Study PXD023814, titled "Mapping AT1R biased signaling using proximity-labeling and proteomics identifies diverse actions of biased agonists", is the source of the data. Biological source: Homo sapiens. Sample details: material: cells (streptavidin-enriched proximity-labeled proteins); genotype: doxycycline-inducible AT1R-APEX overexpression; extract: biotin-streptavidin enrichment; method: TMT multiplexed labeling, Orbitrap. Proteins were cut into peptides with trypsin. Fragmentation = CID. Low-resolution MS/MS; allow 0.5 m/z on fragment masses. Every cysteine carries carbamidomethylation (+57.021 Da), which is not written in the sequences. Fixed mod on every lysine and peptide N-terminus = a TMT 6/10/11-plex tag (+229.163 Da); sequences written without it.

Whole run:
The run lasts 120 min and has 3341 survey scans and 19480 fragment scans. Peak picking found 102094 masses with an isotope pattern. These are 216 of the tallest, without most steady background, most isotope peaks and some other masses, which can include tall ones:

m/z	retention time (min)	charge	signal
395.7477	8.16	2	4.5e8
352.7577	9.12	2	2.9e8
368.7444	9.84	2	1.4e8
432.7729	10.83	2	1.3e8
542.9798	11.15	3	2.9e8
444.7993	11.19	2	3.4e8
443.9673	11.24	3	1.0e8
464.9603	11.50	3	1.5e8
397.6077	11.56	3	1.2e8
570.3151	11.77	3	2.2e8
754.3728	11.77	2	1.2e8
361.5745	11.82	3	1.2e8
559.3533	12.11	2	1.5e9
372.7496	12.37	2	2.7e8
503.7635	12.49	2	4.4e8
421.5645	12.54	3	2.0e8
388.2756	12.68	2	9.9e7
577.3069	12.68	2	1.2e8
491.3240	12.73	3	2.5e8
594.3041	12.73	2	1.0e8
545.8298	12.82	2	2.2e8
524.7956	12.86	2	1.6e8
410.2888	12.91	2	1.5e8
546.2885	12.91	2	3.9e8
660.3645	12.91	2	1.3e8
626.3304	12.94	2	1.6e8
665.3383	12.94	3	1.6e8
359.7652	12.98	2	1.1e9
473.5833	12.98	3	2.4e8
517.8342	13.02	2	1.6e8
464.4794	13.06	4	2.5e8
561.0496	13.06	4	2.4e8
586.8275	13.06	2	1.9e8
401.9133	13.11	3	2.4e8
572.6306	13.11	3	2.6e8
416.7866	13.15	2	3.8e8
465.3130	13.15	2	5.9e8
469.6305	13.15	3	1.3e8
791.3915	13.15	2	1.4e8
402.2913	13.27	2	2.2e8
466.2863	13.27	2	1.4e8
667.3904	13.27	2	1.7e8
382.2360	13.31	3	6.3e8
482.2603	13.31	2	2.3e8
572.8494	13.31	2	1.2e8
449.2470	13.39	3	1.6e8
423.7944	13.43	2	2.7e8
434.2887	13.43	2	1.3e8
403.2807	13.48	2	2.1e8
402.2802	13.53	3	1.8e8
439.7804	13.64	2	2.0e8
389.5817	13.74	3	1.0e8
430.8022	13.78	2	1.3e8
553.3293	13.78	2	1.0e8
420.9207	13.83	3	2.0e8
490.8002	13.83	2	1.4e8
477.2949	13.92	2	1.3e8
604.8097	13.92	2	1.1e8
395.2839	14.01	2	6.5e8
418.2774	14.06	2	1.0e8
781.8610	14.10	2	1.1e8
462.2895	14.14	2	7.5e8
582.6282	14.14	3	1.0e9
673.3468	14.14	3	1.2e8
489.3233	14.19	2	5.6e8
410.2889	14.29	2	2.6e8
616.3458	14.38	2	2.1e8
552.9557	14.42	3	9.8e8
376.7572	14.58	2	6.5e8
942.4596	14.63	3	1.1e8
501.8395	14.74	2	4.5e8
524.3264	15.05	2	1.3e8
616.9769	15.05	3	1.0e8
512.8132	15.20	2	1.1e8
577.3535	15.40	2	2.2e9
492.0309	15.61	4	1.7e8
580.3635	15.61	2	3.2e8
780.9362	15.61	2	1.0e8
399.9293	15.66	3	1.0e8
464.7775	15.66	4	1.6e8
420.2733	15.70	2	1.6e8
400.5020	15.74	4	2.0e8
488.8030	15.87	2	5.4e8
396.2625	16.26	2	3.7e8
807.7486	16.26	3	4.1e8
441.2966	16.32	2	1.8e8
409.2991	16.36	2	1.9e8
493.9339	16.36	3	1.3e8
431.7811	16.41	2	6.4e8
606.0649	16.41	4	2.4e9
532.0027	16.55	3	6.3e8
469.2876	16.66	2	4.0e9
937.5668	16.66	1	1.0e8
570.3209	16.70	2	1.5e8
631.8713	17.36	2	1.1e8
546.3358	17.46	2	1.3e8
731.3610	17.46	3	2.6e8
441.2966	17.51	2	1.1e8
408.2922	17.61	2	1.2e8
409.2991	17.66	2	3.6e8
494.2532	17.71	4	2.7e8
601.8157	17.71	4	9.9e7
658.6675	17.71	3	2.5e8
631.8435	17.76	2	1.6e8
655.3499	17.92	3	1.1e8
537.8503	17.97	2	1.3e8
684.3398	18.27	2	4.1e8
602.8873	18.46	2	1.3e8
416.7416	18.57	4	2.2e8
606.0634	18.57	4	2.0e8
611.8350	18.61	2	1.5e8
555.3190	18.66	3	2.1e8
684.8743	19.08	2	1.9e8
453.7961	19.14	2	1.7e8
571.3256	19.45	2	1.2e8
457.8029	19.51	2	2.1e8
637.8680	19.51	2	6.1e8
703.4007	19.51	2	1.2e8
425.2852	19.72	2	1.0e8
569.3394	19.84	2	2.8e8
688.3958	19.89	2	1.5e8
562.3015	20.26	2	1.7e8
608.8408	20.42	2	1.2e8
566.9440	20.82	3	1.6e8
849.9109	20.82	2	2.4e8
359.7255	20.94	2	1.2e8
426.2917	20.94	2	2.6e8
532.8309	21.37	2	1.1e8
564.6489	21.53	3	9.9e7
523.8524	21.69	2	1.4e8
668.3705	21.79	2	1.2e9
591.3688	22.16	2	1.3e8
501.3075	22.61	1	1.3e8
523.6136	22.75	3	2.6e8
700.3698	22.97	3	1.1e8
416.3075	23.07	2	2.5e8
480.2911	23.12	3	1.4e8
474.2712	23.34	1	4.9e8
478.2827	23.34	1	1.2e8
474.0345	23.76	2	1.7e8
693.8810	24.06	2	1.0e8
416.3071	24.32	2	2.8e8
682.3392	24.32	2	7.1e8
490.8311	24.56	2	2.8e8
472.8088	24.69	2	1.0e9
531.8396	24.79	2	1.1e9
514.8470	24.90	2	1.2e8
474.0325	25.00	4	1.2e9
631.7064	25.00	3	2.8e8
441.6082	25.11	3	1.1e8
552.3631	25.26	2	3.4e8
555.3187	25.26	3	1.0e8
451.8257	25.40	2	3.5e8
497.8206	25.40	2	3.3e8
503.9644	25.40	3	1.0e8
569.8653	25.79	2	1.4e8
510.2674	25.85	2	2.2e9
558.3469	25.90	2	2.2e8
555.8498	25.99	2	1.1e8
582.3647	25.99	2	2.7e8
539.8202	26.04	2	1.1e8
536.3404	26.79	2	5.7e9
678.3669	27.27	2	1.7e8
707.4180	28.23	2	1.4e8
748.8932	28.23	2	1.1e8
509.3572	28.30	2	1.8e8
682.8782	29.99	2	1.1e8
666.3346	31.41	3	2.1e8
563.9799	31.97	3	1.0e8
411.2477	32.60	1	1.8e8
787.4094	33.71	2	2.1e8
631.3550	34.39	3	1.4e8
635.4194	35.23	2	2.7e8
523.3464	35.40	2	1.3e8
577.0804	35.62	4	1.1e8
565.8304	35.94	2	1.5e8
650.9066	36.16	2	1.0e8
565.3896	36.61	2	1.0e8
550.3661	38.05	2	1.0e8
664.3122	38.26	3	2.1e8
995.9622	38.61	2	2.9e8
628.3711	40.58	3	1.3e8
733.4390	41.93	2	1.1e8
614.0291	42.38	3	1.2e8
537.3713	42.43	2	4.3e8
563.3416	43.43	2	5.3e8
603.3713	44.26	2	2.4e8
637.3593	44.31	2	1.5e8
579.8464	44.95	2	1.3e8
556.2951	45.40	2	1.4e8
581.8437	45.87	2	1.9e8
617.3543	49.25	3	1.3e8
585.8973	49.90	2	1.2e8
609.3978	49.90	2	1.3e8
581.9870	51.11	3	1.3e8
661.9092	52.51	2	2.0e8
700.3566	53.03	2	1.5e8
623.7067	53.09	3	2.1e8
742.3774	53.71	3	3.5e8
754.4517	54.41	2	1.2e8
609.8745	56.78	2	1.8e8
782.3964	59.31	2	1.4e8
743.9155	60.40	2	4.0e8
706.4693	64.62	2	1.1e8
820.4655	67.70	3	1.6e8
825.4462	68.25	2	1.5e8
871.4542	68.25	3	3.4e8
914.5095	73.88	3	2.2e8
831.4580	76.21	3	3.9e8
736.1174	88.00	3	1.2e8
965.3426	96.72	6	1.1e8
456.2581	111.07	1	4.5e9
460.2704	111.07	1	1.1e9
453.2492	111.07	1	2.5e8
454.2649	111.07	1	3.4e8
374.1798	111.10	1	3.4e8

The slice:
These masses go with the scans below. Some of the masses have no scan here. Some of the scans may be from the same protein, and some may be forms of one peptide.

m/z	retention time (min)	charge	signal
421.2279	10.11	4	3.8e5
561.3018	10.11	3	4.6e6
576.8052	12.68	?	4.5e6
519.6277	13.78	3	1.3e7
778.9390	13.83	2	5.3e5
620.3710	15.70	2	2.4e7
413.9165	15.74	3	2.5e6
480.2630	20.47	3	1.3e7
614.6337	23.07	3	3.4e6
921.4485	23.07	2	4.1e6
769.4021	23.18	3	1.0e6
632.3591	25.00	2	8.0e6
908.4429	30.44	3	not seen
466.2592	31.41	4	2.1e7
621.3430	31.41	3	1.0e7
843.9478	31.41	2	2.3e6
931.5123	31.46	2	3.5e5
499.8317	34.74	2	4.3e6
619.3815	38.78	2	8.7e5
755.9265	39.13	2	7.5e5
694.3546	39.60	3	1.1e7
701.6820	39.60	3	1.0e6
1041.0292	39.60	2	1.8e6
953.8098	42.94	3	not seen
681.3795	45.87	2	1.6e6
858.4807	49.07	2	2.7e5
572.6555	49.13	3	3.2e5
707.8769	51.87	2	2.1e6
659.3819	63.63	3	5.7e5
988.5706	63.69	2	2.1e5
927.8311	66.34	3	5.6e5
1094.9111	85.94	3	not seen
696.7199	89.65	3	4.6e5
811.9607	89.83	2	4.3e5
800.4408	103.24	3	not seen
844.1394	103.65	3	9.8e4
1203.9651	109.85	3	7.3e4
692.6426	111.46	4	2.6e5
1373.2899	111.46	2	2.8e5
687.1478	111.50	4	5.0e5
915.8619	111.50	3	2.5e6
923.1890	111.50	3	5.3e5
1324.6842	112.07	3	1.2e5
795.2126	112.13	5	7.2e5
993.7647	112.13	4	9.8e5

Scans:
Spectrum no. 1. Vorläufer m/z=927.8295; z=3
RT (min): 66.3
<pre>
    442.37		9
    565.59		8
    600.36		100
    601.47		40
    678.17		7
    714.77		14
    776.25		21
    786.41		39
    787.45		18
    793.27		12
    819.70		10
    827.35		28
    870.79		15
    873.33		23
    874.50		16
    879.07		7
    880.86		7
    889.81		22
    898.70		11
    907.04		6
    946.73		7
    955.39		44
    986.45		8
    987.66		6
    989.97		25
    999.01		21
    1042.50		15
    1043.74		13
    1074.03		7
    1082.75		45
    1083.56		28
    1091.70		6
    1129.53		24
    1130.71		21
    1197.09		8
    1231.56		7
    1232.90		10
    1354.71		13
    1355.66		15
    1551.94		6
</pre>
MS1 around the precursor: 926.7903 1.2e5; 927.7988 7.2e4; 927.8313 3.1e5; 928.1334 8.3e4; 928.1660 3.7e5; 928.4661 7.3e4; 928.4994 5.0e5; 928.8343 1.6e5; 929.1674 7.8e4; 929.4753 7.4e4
Possible identities:
1) IVSAGEQQSPQPVSSALSWPITGGR (90%)
Source protein: Lethal(2) giant larvae protein homolog 1 (LLGL1, Q15334)
Annotation: 442.37 [b2] | 600.36 [b4 or y6] | 714.77 [y14++] | 776.25 [b13++] | 786.41 [y7 or b6] | 819.70 [b14++] | 827.35 [y16++] | 870.79 [y17++] | 873.33 [y8] | 874.50 [y8 M+1] | 898.70 [b16++] | 955.39 [b17++] | 986.45 [y9] | 999.01 [y19++ or b18++] | 1042.50 [b8] | 1082.75 [b19-H2O++ or y21-H2O++] | 1129.53 [b9] | 1130.71 [b9 M+1] | 1197.09 [b21++] | 1231.56 [y12] | 1354.71 [b11]

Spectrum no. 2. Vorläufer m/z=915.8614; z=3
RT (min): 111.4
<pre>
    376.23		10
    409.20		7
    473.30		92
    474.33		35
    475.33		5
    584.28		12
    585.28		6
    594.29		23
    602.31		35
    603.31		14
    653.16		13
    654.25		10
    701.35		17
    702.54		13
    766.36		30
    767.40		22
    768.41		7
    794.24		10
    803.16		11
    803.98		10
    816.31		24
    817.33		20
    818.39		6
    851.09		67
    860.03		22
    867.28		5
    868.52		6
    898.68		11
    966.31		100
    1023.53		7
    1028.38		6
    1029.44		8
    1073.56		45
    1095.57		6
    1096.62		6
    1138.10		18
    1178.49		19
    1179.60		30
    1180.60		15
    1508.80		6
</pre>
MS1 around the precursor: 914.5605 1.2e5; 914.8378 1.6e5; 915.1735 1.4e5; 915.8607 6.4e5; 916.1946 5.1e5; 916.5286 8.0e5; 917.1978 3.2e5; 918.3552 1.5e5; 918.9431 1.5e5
Possible identities:
1) YFILPDSLPLDTLLVDVEPK (90%)
Source protein: Small nuclear ribonucleoprotein Sm D1 (SNRPD1, P62314)
Annotation: 376.23 [y1] | 409.20 [y5++] | 473.30 [y2] | 474.33 [y2 M+1] | 584.28 [y3-H2O] | 602.31 [y3] | 603.31 [y3 M+1] | 653.16 [b3] | 701.35 [y4] | 766.36 [b4] | 803.16 [b12++] | 816.31 [y5] | 1023.53 [b16++] | 1178.49 [b8]

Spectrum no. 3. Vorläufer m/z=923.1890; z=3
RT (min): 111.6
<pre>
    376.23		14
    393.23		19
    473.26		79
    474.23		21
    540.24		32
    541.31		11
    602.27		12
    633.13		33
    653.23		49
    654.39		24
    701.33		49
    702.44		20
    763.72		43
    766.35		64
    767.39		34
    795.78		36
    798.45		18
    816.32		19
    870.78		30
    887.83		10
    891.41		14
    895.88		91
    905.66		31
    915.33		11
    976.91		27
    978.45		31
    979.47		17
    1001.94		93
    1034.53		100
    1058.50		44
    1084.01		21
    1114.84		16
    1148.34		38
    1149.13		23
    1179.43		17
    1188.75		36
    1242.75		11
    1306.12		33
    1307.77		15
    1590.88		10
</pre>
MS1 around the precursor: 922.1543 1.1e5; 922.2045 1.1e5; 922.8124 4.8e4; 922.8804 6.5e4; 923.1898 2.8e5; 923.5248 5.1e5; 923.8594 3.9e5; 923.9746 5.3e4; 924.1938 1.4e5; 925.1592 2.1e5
Compared with scan 2, the neutral mass is about 21.98 Da heavier. Shared peaks include that scan's b3, b4, y1, y2, y3, y4 and y5. Shifted by that mass, divided by the ion's charge: scan 2's b16++ to 1034.53.
Possible identities:
1) YFILPDSLPLDTLLVDVEPK + a sodium ion in place of a proton (+21.982 Da) (site open) (90%)
Source protein: Small nuclear ribonucleoprotein Sm D1 (SNRPD1, P62314)
Annotation: 376.23 [y1] | 393.23 [b1] | 473.26 [y2] | 474.23 [y2 M+1] | 540.24 [b2] | 541.31 [b2 M+1] | 602.27 [y3] | 653.23 [b3] | 654.39 [b3 M+1] | 701.33 [y4] | 702.44 [y4 M+1] | 763.72 [b11++] | 766.35 [b4] | 767.39 [b4 M+1] | 795.78 [y12++] | 798.45 [y5-H2O] | 816.32 [y5] | 870.78 [b13++] | 895.88 [y14++] | 915.33 [y6] | 976.91 [b15++] | 978.45 [b6] | 979.47 [b6 M+1] | 1001.94 [y16++] | 1034.53 [b16++] | 1058.50 [y17++] | 1084.01 [b17++] | 1114.84 [y18++] | 1148.34 [b18++] | 1242.75 [y9]

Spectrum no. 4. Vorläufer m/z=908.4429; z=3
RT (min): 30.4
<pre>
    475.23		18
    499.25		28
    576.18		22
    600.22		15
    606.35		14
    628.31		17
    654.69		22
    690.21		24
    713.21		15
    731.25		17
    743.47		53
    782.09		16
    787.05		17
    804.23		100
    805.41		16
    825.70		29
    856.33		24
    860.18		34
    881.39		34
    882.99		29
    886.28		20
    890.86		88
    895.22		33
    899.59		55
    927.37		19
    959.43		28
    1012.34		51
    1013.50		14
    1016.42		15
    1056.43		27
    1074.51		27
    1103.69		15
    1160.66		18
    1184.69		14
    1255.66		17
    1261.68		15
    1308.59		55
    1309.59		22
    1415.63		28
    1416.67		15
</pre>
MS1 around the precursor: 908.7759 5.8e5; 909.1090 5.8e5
Possible identities:
1) EANAQLAEQACPHDVEMTPVQR (99%)
Source protein: Lethal(2) giant larvae protein homolog 1 (LLGL1, Q15334)
Annotation: 499.25 [y4] | 600.22 [y5] | 606.35 [y10++] | 628.31 [b10++] | 654.69 [y11++] | 731.25 [y6] | 743.47 [b5] | 856.33 [b6] | 860.18 [y7] | 882.99 [b14++] | 927.37 [b7] | 959.43 [y8] | 1056.43 [b8 or y9-H2O] | 1074.51 [y9] | 1184.69 [b9] | 1255.66 [b10] | 1308.59 [y11] | 1309.59 [y11 M+1] | 1415.63 [b11] | 1416.67 [b11 M+1]

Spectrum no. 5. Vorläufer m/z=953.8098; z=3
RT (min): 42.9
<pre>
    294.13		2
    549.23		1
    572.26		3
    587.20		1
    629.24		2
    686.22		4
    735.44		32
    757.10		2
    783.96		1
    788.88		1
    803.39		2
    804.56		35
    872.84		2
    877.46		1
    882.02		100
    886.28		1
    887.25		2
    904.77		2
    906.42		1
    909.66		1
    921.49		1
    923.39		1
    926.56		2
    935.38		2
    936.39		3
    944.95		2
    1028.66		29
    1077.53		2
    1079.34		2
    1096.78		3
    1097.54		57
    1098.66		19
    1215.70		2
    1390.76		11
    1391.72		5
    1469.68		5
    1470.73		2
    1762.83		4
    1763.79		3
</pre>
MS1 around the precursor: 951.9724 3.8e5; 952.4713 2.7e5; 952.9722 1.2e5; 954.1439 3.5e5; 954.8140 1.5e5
Possible identities:
1) GPPPPEPPVPPVPGGGGEEEAGGPGGADR (90%)
Source protein: Adhesion G protein-coupled receptor L1 (ADGRL1, O94910)
Annotation: 572.26 [y6] | 629.24 [y7] | 686.22 [y8] | 735.44 [y17++] | 757.10 [y9] | 804.56 [b6] | 872.84 [y20-H2O++] | 882.02 [y20++] | 1028.66 [y23++] | 1097.54 [b9] | 1098.66 [b9 M+1] | 1390.76 [b12] | 1391.72 [b12 M+1] | 1469.68 [y17] | 1470.73 [y17 M+1] | 1762.83 [y20] | 1763.79 [y20 M+1]

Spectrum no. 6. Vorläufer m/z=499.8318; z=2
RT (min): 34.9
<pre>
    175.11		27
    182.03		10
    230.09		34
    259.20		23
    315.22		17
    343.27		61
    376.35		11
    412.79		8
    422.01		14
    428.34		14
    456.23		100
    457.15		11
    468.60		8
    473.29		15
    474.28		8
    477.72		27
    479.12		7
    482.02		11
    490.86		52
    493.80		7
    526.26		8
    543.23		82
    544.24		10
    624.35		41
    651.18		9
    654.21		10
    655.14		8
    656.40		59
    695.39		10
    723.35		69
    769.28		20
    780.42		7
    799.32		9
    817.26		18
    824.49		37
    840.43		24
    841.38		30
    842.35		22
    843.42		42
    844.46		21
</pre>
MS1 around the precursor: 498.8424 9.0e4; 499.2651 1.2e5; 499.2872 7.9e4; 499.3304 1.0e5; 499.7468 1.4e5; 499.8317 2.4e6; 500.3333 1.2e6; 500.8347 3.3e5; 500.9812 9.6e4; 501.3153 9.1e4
Possible identities:
1) LIPAVTR (98%)
Source protein: Erbin (ERBIN, Q96RT1)
Annotation: 175.11 [y1] | 315.22 [a1] | 343.27 [b1] | 428.34 [a2] | 456.23 [b2] | 457.15 [b2 M+1] | 490.86 [precursor-H2O++] | 526.26 [y5-NH3] | 543.23 [y5] | 544.24 [y5 M+1] | 624.35 [b4] | 656.40 [y6] | 723.35 [b5] | 824.49 [b6]

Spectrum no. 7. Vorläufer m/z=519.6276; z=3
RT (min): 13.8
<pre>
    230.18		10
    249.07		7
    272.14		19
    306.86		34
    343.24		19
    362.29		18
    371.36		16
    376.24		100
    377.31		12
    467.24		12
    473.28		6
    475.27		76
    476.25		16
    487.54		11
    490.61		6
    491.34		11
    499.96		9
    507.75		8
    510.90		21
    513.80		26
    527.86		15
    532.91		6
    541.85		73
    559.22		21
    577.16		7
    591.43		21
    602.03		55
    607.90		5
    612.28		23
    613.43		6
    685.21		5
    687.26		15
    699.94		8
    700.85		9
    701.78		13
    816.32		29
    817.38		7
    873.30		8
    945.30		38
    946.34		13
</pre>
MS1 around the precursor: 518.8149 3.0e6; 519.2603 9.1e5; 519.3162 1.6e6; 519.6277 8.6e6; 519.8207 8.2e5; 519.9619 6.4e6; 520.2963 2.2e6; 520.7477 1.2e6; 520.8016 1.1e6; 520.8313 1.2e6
Possible identities:
1) ISEQEEHVK (99%)
Source protein: PH and SEC7 domain-containing protein 3 (PSD3, Q9NYI0)
Annotation: 306.86 [y3++] | 343.24 [b1] | 362.29 [y4-H2O++] | 371.36 [y4++] | 376.24 [y1] | 377.31 [y1 M+1] | 473.28 [b6++] | 475.27 [y2] | 476.25 [y2 M+1] | 490.61 [y6-H2O++] | 499.96 [y6++] | 513.80 [precursor-H2O+++] | 532.91 [b7-H2O++] | 541.85 [b7++] | 559.22 [b3] | 591.43 [b8++] | 607.90 [y8++] | 612.28 [y3] | 613.43 [y3 M+1] | 687.26 [b4] | 816.32 [b5] | 817.38 [b5 M+1] | 945.30 [b6] | 946.34 [b6 M+1]

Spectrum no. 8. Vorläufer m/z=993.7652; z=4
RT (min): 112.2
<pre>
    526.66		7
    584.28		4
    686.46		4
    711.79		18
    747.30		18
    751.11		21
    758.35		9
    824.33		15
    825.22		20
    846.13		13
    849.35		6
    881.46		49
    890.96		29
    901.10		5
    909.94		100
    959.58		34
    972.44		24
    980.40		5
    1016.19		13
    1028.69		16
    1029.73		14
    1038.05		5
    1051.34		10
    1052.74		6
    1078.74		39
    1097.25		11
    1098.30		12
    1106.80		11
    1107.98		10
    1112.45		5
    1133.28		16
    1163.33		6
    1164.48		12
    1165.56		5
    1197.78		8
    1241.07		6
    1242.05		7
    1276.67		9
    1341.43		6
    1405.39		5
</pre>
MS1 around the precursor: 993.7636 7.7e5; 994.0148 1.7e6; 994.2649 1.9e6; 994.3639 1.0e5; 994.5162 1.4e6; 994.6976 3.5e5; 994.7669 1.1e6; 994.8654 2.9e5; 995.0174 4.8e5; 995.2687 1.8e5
Possible identities:
1) FQSSAVMALQEASEAYLVGLFEDTNLCAIHAK (90%)
Source protein: Histone H3.2 (H3C15, Q71DI3)
Annotation: 584.28 [y3] | 686.46 [y10++] | 751.11 [y11++] | 824.33 [y12++] | 849.35 [b6] | 881.46 [y13++ or b15-H2O++] | 909.94 [y14++] | 972.44 [b16++] | 980.40 [b7] | 1028.69 [b17++] | 1051.34 [b8] | 1097.25 [y17++] | 1106.80 [b19++] | 1163.33 [b20++] | 1164.48 [b9] | 1165.56 [b9 M+1] | 1241.07 [y20++]

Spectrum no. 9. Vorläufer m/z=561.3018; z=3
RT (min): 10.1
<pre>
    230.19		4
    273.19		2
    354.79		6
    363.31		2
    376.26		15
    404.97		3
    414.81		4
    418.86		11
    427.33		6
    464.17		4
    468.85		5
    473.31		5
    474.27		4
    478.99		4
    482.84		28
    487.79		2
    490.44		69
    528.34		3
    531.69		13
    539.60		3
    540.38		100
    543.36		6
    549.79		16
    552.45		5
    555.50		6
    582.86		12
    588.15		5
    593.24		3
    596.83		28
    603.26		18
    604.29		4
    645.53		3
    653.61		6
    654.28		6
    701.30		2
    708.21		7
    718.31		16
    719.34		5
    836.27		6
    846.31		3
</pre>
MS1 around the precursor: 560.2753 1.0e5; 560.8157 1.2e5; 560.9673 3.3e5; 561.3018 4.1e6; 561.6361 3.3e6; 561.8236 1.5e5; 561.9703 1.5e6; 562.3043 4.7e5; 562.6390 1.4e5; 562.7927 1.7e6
Possible identities:
1) PHEDQQDINK (99%)
Source protein: Erbin (ERBIN, Q96RT1)
Annotation: 376.26 [y1] | 418.86 [b5++] | 464.17 [b2] | 482.84 [b6++] | 487.79 [y6++] | 490.44 [y2] | 531.69 [b7-NH3++ or b7-H2O++] | 540.38 [b7++] | 593.24 [b3] | 596.83 [b8++] | 603.26 [y3] | 604.29 [y3 M+1] | 653.61 [b9++] | 701.30 [y4-NH3] | 708.21 [b4] | 718.31 [y4] | 719.34 [y4 M+1] | 836.27 [b5] | 846.31 [y5]

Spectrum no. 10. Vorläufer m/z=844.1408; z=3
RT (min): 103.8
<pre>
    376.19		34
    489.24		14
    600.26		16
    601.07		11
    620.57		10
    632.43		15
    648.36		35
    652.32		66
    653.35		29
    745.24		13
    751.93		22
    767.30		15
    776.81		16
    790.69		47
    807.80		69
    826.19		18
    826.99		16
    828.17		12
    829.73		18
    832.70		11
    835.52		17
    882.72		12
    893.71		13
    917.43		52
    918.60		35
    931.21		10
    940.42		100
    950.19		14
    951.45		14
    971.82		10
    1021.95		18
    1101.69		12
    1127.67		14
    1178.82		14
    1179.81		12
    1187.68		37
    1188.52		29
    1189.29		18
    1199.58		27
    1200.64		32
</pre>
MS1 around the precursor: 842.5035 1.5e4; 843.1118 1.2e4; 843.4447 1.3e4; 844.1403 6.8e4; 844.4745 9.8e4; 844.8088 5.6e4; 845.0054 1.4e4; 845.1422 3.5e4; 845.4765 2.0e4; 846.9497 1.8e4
Possible identities:
1) TSTILGDITSIPELADYIK with a sodium ion in place of a proton (+21.982 Da); the site is not settled (90%)
Source protein: Fermitin family homolog 2 (FERMT2, Q96AC1)
Annotation: 376.19 [y1] | 489.24 [y2] | 600.26 [y8++] | 632.43 [b4] | 652.32 [y3] | 653.35 [y3 M+1] | 767.30 [y4] | 790.69 [b13++] | 807.80 [y12++] | 882.72 [b15++] | 893.71 [y14++] | 917.43 [b7] | 918.60 [b7 M+1] | 940.42 [b16++] | 950.19 [y15++] | 951.45 [y6] | 1021.95 [b17++] | 1199.58 [y8] | 1200.64 [b10-H2O]

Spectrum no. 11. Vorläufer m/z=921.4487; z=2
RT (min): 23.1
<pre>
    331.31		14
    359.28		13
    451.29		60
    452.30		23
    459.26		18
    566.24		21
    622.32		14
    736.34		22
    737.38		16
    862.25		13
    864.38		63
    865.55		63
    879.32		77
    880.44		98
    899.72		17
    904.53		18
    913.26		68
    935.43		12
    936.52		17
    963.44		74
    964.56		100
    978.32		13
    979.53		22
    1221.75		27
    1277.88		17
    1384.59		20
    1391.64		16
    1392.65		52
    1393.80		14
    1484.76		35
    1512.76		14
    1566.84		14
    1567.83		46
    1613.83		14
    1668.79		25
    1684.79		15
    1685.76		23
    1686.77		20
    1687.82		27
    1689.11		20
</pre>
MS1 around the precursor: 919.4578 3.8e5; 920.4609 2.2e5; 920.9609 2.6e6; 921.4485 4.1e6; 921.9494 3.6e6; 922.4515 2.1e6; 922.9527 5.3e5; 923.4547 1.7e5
Possible identities:
1) TQYNQVPSEDFER (99%)
Source protein: Coxsackievirus and adenovirus receptor (CXADR, P78310)
Annotation: 331.31 [b1] | 451.29 [y3] | 452.30 [y3 M+1] | 459.26 [b2] | 566.24 [y4] | 622.32 [b3] | 736.34 [b4] | 862.25 [y7-NH3] | 864.38 [b5] | 879.32 [y7] | 913.26 [precursor-NH3++] | 935.43 [a6] | 963.44 [b6] | 978.32 [y8] | 1391.64 [b10]

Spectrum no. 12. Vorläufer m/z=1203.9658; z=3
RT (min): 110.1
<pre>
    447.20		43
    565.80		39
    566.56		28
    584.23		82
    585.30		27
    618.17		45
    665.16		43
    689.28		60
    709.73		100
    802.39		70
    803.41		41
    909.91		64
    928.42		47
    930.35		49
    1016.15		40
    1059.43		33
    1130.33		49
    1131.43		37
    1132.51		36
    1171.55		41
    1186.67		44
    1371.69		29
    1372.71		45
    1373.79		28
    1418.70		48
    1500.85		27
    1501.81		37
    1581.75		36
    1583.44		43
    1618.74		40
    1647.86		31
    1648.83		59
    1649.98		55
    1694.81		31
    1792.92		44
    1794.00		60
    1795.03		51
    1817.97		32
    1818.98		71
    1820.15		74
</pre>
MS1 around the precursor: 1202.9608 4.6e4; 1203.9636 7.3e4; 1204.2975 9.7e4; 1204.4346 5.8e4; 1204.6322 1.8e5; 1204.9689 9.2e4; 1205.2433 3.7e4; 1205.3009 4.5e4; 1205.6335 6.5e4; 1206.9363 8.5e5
Against scan 8, the neutral mass is about 362.16 Da lighter. Recurring here: scan 8's y3 and y14++. Shifted by that mass: scan 8's b7 to 618.17 (b4 here), b8 to 689.28 (b5 here), b9 to 802.39 (b6 here).
Possible identities:
1) SAVMALQEASEAYLVGLFEDTNLCAIHAK (99%)
Source protein: Histone H3.2 (H3C15, Q71DI3)
Annotation: 447.20 [y2] | 584.23 [y3] | 585.30 [y3 M+1] | 618.17 [b4] | 689.28 [b5] | 802.39 [b6] | 803.41 [b6 M+1] | 909.91 [y14++] | 928.42 [y6] | 930.35 [b7] | 1059.43 [b8] | 1371.69 [y10] | 1500.85 [y11] | 1792.92 [b15] | 1794.00 [b15 M+1] | 1817.97 [y14]

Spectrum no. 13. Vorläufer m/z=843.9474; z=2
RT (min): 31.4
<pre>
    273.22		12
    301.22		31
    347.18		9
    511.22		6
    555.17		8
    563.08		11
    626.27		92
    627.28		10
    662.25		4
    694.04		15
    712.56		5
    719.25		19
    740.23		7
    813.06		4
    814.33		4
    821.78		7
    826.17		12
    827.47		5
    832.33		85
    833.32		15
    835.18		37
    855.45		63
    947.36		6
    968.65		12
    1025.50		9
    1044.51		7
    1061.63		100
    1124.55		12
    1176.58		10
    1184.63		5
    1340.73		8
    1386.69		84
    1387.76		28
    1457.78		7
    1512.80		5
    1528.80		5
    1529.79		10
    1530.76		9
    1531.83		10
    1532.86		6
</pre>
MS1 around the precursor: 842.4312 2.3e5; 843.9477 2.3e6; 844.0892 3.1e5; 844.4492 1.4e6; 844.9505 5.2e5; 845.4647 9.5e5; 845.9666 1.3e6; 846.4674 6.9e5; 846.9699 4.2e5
Possible identities:
1) APLDNDIGVSEATR (99%)
Source protein: Beta-galactosidase (lacZ, P00722, Escherichia coli)
Annotation: 273.22 [a1] | 301.22 [b1] | 347.18 [y3] | 511.22 [b3] | 563.08 [y5] | 626.27 [b4] | 627.28 [b4 M+1] | 662.25 [y6] | 694.04 [y13++] | 712.56 [a5] | 719.25 [y7] | 740.23 [b5] | 814.33 [y8-H2O] | 827.47 [a6] | 832.33 [y8] | 833.32 [y8 M+1] | 835.18 [precursor-H2O++] | 855.45 [b6] | 947.36 [y9] | 968.65 [b7] | 1025.50 [b8] | 1044.51 [y10-NH3] | 1061.63 [y10] | 1124.55 [b9] | 1176.58 [y11] | 1340.73 [b11] | 1386.69 [y13] | 1387.76 [y13 M+1] | 1512.80 [b13]

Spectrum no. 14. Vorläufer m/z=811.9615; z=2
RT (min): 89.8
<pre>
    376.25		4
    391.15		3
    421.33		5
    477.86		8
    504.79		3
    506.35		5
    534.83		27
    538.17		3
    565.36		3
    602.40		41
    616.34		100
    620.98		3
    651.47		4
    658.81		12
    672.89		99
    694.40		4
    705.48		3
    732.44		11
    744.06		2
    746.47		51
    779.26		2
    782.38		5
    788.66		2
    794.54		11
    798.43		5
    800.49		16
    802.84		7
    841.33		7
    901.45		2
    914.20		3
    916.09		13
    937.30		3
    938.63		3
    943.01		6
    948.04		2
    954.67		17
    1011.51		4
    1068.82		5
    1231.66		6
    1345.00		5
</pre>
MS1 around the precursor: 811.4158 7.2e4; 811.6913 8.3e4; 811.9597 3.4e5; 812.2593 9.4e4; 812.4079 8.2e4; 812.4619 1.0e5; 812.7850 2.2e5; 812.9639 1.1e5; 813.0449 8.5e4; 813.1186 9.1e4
Possible identities:
1) VVHEFIGGYIFL (99%)
Source protein: Fermitin family homolog 2 (FERMT2, Q96AC1)
Annotation: 534.83 [b8++] | 565.36 [b3] | 616.34 [b9++] | 672.89 [b10++] | 694.40 [b4] | 746.47 [b11++] | 782.38 [y7] | 841.33 [b5] | 954.67 [b6] | 1011.51 [b7] | 1231.66 [b9]

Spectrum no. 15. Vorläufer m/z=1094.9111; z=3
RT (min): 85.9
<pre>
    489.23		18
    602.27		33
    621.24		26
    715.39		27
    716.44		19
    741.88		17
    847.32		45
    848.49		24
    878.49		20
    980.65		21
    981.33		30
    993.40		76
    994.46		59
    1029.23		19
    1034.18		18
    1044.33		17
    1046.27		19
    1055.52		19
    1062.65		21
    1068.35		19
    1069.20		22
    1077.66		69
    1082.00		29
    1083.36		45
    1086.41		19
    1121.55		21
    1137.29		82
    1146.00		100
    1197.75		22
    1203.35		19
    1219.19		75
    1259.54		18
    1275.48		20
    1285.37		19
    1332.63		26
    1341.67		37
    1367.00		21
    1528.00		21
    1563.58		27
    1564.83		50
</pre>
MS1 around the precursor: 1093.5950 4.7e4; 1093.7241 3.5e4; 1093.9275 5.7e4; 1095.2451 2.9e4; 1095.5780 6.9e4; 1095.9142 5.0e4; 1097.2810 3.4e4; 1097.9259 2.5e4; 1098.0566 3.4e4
Possible identities:
1) SATLLYDQPLQVFTGSSSSSDLISGTK plus a sodium ion in place of a proton (+21.982 Da), site not determined (40%)
2) anything else (60%)
Source protein: Erbin (ERBIN, Q96RT1), if the peptide is right
Annotation: 489.23 [b3] | 602.27 [b4] | 621.24 [y4] | 715.39 [b5] | 847.32 [y6] | 848.49 [y6 M+1] | 878.49 [b6] | 993.40 [b7] | 994.46 [b7 M+1] | 1082.00 [y19++] | 1121.55 [b8] | 1146.00 [y20++] | 1203.35 [y21++] | 1275.48 [b22++ or y22-H2O++] | 1332.63 [y11] | 1341.67 [y23++]

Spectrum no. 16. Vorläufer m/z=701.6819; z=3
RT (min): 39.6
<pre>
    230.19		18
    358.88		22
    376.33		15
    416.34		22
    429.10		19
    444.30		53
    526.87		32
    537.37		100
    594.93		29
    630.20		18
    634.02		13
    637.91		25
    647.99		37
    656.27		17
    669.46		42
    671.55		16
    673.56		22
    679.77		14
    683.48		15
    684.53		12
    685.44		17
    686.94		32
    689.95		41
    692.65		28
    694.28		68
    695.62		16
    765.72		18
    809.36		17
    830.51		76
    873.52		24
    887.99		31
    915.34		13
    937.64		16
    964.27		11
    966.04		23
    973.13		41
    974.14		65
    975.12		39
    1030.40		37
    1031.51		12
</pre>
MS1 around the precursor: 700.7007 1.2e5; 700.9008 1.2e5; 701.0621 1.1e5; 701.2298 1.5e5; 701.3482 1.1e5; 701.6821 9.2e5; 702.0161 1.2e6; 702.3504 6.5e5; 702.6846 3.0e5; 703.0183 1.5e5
Possible identities: not identified

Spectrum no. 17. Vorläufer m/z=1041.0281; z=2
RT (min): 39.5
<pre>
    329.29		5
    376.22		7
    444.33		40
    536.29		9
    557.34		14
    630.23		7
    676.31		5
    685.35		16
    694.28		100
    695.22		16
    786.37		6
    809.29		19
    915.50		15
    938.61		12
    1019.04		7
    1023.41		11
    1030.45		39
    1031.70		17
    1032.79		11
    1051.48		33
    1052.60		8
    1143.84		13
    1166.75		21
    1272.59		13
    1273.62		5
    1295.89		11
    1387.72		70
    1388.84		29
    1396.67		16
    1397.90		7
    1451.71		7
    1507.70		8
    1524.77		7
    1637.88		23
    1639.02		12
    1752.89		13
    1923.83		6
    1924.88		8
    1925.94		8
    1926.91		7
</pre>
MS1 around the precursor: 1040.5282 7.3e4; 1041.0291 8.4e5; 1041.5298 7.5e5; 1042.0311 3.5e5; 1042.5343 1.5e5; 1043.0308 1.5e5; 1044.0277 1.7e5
Possible identities:
1) VDIQTEDLEDGTCK (99%)
Source protein: Filamin-B (FLNB, O75369)
Annotation: 329.29 [b1] | 376.22 [y1] | 444.33 [b2] | 536.29 [y2] | 557.34 [b3] | 676.31 [y4-H2O] | 685.35 [b4] | 694.28 [y4] | 695.22 [y4 M+1] | 786.37 [b5] | 809.29 [y5] | 915.50 [b6] | 938.61 [y6] | 1030.45 [b7] | 1031.70 [precursor-H2O++] | 1051.48 [y7] | 1052.60 [y7 M+1] | 1143.84 [b8] | 1166.75 [y8] | 1272.59 [b9] | 1273.62 [b9 M+1] | 1295.89 [y9] | 1387.72 [b10] | 1388.84 [b10 M+1] | 1396.67 [y10] | 1507.70 [y11-NH3] | 1524.77 [y11] | 1637.88 [y12] | 1639.02 [y12 M+1] | 1752.89 [y13]

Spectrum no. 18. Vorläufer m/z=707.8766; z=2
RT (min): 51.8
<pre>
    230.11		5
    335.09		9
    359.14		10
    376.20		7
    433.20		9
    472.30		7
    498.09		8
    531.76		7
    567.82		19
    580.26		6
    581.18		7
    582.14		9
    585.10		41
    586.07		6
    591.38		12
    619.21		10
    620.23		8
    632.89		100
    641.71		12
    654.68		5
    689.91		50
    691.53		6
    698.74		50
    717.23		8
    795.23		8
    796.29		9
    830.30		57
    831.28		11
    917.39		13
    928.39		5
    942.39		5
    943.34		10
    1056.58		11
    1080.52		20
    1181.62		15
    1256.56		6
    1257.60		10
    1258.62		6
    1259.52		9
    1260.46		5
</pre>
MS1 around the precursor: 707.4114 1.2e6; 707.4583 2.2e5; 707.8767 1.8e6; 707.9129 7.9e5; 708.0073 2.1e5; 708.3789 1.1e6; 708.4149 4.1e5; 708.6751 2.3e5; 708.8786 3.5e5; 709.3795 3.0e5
Possible identities:
1) TCLLISYTTN (99%)
Source protein: Cell division control protein 42 homolog (CDC42, P60953) (or a close relative)
Annotation: 335.09 [y3] | 498.09 [y4] | 585.10 [y5] | 698.74 [precursor-H2O++] | 717.23 [b4] | 830.30 [b5] | 831.28 [b5 M+1] | 917.39 [b6] | 1080.52 [b7] | 1181.62 [b8]

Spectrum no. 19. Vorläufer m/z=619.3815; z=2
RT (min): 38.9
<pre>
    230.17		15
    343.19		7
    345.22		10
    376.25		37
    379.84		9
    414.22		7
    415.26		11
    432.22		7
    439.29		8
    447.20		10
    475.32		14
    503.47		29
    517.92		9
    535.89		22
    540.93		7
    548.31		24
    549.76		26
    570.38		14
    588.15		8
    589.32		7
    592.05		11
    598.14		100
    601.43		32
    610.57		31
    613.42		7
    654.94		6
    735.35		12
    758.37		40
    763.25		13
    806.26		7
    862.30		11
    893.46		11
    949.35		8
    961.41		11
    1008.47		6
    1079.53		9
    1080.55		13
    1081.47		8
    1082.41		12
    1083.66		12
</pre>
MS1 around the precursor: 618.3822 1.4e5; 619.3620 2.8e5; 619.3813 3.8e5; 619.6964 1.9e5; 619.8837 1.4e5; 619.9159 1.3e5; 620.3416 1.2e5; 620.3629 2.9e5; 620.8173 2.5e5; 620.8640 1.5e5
Possible identities:
1) DSALFVK (95%)
Source protein: Cdc42 effector protein 4 (CDC42EP4, Q9H3Q1)
Annotation: 345.22 [b1] | 376.25 [y1] | 414.22 [b2-H2O] | 432.22 [b2] | 447.20 [y6++] | 475.32 [y2] | 598.14 [b4-H2O] | 610.57 [precursor-H2O++] | 735.35 [y4] | 763.25 [b5] | 806.26 [y5] | 862.30 [b6] | 893.46 [y6]

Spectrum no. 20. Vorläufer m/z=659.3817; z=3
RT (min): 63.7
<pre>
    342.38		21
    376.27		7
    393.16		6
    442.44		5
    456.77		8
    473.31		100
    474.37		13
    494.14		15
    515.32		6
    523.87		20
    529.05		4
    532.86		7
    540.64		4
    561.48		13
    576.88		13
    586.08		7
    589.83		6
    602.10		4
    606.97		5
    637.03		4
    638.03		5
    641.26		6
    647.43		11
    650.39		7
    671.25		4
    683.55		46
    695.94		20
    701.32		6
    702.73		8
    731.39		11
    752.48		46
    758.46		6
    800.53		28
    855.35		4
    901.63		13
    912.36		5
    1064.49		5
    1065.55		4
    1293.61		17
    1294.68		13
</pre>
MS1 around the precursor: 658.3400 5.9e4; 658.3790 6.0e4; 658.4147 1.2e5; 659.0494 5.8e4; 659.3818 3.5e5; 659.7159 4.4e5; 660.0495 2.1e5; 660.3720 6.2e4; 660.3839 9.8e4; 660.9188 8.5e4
Possible identities:
1) MQVLVTYGGDPIPK (99%)
Source protein: Filamin-B (FLNB, O75369)
Annotation: 342.38 [y4++] | 376.27 [y1] | 456.77 [y7++] | 473.31 [y2] | 474.37 [y2 M+1] | 523.87 [b7-H2O++] | 532.86 [b7++] | 561.48 [b8++] | 589.83 [b9++] | 647.43 [b10++] | 683.55 [y4] | 695.94 [b11++] | 701.32 [b4] | 752.48 [b12++] | 800.53 [b5] | 855.35 [y6] | 901.63 [b6] | 912.36 [y7] | 1064.49 [b7] | 1065.55 [b7 M+1] | 1293.61 [b10] | 1294.68 [b10 M+1]

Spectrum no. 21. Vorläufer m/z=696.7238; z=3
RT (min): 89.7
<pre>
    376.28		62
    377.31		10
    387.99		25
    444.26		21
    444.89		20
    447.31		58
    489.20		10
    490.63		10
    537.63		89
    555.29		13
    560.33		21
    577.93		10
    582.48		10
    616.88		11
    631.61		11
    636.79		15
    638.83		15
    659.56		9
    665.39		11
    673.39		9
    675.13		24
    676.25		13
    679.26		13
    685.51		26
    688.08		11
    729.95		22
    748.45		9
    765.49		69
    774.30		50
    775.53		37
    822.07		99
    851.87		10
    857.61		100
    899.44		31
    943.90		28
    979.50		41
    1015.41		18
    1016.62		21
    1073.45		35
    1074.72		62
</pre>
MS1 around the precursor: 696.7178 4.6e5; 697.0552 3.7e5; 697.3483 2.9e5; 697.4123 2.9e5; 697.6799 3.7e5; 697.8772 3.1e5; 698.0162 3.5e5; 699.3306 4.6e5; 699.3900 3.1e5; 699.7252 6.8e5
Possible identities:
1) YNPAVIQPPMIAEFIR (90%)
Source protein: Copper-transporting ATPase 1 (ATP7A, Q04656)
Annotation: 489.20 [b2-H2O or y8++] | 537.63 [y9++] | 675.13 [b4] | 676.25 [b4 M+1] | 748.45 [y6] | 774.30 [b5] | 1015.41 [b7] | 1073.45 [y9]

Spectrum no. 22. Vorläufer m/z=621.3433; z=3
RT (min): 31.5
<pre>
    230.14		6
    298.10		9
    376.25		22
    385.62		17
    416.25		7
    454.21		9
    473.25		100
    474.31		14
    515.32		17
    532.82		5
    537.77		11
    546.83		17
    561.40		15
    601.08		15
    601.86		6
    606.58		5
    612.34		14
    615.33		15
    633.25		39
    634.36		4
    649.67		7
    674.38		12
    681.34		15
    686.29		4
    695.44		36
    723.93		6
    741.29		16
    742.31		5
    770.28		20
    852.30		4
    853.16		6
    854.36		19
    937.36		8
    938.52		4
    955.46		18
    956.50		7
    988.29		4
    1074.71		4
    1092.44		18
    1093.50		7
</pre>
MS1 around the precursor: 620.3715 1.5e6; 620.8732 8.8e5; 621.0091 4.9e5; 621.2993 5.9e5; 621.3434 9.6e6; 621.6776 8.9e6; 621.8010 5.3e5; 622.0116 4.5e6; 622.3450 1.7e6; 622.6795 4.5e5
Possible identities:
1) WVPEITHHCPK (99%)
Source protein: Cell division control protein 42 homolog (CDC42, P60953)
Annotation: 376.25 [y1] | 385.62 [y4++] | 416.25 [b1] | 454.21 [y5++] | 473.25 [y2] | 474.31 [y2 M+1] | 515.32 [b2] | 537.77 [b7-H2O++] | 546.83 [b7++] | 561.40 [y7++] | 612.34 [b3] | 633.25 [y3] | 634.36 [y3 M+1] | 674.38 [y9++] | 686.29 [b9-H2O++] | 695.44 [b9++] | 723.93 [y10++] | 741.29 [b4] | 742.31 [b4 M+1] | 770.28 [y4] | 854.36 [b5] | 937.36 [b6-H2O] | 938.52 [b6-H2O M+1] | 955.46 [b6] | 956.50 [b6 M+1] | 1092.44 [b7] | 1093.50 [b7 M+1]

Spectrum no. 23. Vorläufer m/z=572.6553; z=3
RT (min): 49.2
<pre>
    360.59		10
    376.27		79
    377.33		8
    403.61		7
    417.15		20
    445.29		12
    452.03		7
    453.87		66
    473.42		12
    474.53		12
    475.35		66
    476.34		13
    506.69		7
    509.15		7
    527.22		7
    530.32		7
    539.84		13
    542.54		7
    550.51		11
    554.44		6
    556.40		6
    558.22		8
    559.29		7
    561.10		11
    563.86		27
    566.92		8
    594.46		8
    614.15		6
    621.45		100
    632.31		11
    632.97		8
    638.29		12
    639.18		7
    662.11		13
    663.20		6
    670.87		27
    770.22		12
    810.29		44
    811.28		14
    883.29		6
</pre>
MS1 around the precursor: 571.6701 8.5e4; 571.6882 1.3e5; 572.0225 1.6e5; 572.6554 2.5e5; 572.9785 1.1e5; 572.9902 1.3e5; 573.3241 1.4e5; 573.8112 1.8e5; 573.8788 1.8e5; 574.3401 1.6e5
Possible identities:
1) QFGTFPGNYVK (99%)
Source protein: Sorbin and SH3 domain-containing protein 1 (SORBS1, Q9BX66)
Annotation: 376.27 [y1] | 377.33 [y1 M+1] | 445.29 [b6-H2O++ or y6-NH3++] | 453.87 [y6++] | 475.35 [y2] | 476.34 [y2 M+1] | 527.22 [y7++] | 539.84 [b8++] | 621.45 [b9++] | 638.29 [y3] | 670.87 [b10++ or y10-H2O++] | 810.29 [b5] | 811.28 [b5 M+1]

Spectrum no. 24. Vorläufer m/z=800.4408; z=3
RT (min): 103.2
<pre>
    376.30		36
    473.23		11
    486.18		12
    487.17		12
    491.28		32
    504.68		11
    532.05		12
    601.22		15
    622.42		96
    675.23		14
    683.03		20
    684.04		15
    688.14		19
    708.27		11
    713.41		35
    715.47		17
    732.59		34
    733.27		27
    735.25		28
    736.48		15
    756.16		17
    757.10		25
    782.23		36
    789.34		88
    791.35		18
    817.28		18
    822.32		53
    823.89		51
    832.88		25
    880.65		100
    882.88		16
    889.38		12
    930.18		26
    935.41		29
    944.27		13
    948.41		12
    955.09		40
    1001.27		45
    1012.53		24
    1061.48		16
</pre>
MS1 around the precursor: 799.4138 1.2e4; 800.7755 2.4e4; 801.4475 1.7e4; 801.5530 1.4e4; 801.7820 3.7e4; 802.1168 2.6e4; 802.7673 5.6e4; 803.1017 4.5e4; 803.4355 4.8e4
Possible identities:
1) HIDLGPSMLGDVLSIMDK (90%)
Source protein: Cdc42 effector protein 4 (CDC42EP4, Q9H3Q1)
Annotation: 376.30 [y1] | 473.23 [y2-H2O] | 491.28 [y2] | 622.42 [y3] | 708.27 [b4] | 732.59 [b12++] | 735.25 [y4] | 789.34 [b13++] | 822.32 [y5] | 823.89 [b14-H2O++] | 832.88 [b14++] | 880.65 [b15-H2O++] | 889.38 [b15++] | 935.41 [y6] | 955.09 [b16++] | 1012.53 [b17++]

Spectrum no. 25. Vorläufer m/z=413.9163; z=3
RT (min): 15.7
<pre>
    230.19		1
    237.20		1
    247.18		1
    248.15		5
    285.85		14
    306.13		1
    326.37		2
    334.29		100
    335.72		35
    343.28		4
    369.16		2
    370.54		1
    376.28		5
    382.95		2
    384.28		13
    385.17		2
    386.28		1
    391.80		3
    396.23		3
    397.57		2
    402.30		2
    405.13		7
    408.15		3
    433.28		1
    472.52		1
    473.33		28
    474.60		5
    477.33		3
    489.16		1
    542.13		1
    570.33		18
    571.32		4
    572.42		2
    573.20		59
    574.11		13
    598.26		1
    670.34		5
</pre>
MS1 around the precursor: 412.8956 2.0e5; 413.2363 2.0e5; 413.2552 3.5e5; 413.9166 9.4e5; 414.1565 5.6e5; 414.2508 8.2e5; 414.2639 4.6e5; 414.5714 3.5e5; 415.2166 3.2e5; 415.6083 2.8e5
Possible identities:
1) EDVPPPK (99%)
Source protein: Coxsackievirus and adenovirus receptor (CXADR, P78310)
Annotation: 285.85 [y3++] | 334.29 [y4++] | 335.72 [b4++] | 376.28 [y1] | 473.33 [y2] | 570.33 [y3] | 571.32 [y3 M+1] | 573.20 [b3] | 574.11 [b3 M+1] | 670.34 [b4]

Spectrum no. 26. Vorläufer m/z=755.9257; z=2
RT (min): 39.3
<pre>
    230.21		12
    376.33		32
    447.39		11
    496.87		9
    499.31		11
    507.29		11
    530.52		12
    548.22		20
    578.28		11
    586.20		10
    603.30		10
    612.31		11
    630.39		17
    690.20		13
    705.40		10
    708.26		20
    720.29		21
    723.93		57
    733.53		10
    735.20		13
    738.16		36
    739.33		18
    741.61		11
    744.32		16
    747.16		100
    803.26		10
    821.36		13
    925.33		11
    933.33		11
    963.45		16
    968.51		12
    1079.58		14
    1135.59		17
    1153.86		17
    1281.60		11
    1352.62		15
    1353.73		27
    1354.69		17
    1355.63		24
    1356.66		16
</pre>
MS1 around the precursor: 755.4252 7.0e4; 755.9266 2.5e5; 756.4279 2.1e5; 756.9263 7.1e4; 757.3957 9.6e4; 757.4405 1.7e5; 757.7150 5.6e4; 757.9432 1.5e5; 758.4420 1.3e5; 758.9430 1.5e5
Possible identities:
1) AMGNSLGGFAK (90%)
2) QNNFSLAMK (5%)
The evidence is split between these peptides.
Source protein: Beta-galactosidase (lacZ, P00722, Escherichia coli)
Annotation (first sequence): 376.33 [y1] | 447.39 [y2] | 586.20 [b4-NH3] | 603.30 [b4] | 690.20 [b5] | 708.26 [y5] | 747.16 [precursor-H2O++] | 803.26 [b6] | 821.36 [y6] | 1079.58 [y9] | 1135.59 [b10]

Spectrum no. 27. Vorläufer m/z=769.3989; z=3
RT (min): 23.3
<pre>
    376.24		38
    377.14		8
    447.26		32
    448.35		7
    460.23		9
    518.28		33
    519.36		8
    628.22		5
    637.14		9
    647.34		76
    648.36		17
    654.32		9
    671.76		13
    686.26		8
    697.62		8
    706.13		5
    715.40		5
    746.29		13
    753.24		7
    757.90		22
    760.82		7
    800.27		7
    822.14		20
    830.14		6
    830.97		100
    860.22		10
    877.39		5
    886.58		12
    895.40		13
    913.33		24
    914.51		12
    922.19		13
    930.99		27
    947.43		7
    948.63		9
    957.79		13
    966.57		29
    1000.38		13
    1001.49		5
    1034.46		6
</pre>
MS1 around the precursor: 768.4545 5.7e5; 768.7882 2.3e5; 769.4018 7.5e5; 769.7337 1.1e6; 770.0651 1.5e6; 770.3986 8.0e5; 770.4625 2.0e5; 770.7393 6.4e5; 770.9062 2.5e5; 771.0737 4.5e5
Possible identities:
1) ETPENLSNGTSSNVEAAK (99%)
Source protein: PH and SEC7 domain-containing protein 3 (PSD3, Q9NYI0)
Annotation: 376.24 [y1] | 377.14 [y1 M+1] | 447.26 [y2] | 448.35 [y2 M+1] | 460.23 [b2] | 518.28 [y3] | 519.36 [y3 M+1] | 637.14 [b10++] | 647.34 [y4] | 648.36 [y4 M+1] | 654.32 [y11++] | 686.26 [b4] | 697.62 [y12++] | 746.29 [y5] | 800.27 [b5] | 895.40 [b6-H2O or b15++] | 913.33 [b6] | 914.51 [b6 M+1] | 947.43 [y7] | 1000.38 [b7] | 1001.49 [b7 M+1] | 1034.46 [y8]

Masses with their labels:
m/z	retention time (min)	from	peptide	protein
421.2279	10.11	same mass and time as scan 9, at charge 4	PHEDQQDINK	ERBIN
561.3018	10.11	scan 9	PHEDQQDINK	ERBIN
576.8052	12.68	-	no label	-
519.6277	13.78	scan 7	ISEQEEHVK	PSD3
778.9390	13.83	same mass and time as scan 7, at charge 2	ISEQEEHVK	PSD3
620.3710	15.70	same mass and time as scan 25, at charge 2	EDVPPPK	CXADR
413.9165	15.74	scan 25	EDVPPPK	CXADR
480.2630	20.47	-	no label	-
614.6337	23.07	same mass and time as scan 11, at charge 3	TQYNQVPSEDFER	CXADR
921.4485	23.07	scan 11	TQYNQVPSEDFER	CXADR
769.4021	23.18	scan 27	ETPENLSNGTSSNVEAAK	PSD3
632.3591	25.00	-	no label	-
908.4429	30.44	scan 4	EANAQLAEQACPHDVEMTPVQR	LLGL1
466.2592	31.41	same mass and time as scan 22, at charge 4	WVPEITHHCPK	CDC42
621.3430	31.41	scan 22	WVPEITHHCPK	CDC42
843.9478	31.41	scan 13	APLDNDIGVSEATR	lacZ
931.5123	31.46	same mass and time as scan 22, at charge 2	WVPEITHHCPK	CDC42
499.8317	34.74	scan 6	LIPAVTR	ERBIN
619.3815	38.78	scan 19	DSALFVK	CDC42EP4
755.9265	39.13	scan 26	AMGNSLGGFAK	lacZ
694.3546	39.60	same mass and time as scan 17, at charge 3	VDIQTEDLEDGTCK	FLNB
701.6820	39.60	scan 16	no label	-
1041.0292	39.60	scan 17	VDIQTEDLEDGTCK	FLNB
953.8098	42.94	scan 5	GPPPPEPPVPPVPGGGGEEEAGGPGGADR	ADGRL1
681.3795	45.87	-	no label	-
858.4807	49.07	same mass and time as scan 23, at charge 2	QFGTFPGNYVK	SORBS1
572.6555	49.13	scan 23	QFGTFPGNYVK	SORBS1
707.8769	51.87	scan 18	TCLLISYTTN	CDC42 (or a close relative)
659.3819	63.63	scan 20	MQVLVTYGGDPIPK	FLNB
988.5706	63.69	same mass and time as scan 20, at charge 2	MQVLVTYGGDPIPK	FLNB
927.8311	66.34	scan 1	IVSAGEQQSPQPVSSALSWPITGGR	LLGL1
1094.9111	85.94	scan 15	SATLLYDQPLQVFTGSSSSSDLISGTK + a sodium ion in place of a proton (+21.982 Da) (site open) (only a guess)	ERBIN, if the peptide is right
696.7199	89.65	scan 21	YNPAVIQPPMIAEFIR	ATP7A
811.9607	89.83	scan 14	VVHEFIGGYIFL	FERMT2
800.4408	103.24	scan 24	HIDLGPSMLGDVLSIMDK	CDC42EP4
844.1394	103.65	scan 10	TSTILGDITSIPELADYIK with a sodium ion in place of a proton (+21.982 Da) (unlocalised)	FERMT2
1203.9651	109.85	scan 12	SAVMALQEASEAYLVGLFEDTNLCAIHAK	H3C15
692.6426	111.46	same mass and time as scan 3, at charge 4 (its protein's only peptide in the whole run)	YFILPDSLPLDTLLVDVEPK and a sodium ion in place of a proton (+21.982 Da), position not fixed by the fragments	SNRPD1 (rests on one peptide)
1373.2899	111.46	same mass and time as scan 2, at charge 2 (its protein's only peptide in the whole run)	YFILPDSLPLDTLLVDVEPK	SNRPD1 (rests on one peptide)
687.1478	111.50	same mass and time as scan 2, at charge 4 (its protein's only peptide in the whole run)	YFILPDSLPLDTLLVDVEPK	SNRPD1 (rests on one peptide)
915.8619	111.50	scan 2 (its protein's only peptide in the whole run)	YFILPDSLPLDTLLVDVEPK	SNRPD1 (rests on one peptide)
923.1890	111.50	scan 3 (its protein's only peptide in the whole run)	YFILPDSLPLDTLLVDVEPK and a sodium ion in place of a proton (+21.982 Da), position not fixed by the fragments	SNRPD1 (rests on one peptide)
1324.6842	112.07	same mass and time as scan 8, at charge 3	FQSSAVMALQEASEAYLVGLFEDTNLCAIHAK	H3C15
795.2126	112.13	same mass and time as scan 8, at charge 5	FQSSAVMALQEASEAYLVGLFEDTNLCAIHAK	H3C15
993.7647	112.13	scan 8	FQSSAVMALQEASEAYLVGLFEDTNLCAIHAK	H3C15

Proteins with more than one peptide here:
- Scans 1 and 4: 2 peptides of Lethal(2) giant larvae protein homolog 1 (LLGL1, Q15334). These scans cover residues 412-436 and 687-708 of its 1064 residues.
- Scans 6 and 9: 2 peptides of Erbin (ERBIN, Q96RT1). These scans cover residues 520-529 and 1065-1071 of its 1412 residues. Scan 15 may belong here too.
- Scans 7 and 27: 2 peptides of PH and SEC7 domain-containing protein 3 (PSD3, Q9NYI0). These scans cover residues 414-422 and 569-586 of its 1048 residues.
- Scans 8 and 12: 2 peptides of Histone H3.2 (H3C15, Q71DI3). These scans cover residues 85-116 of its 136 residues.
- Scans 10 and 14: 2 peptides of Fermitin family homolog 2 (FERMT2, Q96AC1). These scans cover residues 362-380 and 645-656 of its 680 residues.
- Scans 11 and 25: 2 peptides of Coxsackievirus and adenovirus receptor (CXADR, P78310). These scans cover residues 279-285 and 316-328 of its 365 residues.
- Scans 13 and 26: 2 peptides of Beta-galactosidase (lacZ, P00722, Escherichia coli). These scans cover residues 542-552 and 788-801 of its 1024 residues.
- Scans 17 and 20: 2 peptides of Filamin-B (FLNB, O75369). These scans cover residues 918-931 and 2045-2058 of its 2602 residues.
- Scans 18 and 22: 2 peptides of Cell division control protein 42 homolog (CDC42, P60953). These scans cover residues 17-26 and 97-107 of its 191 residues. 1 of the peptides could also come from a close relative.
- Scans 19 and 24: 2 peptides of Cdc42 effector protein 4 (CDC42EP4, Q9H3Q1). These scans cover residues 108-114 and 210-227 of its 356 residues.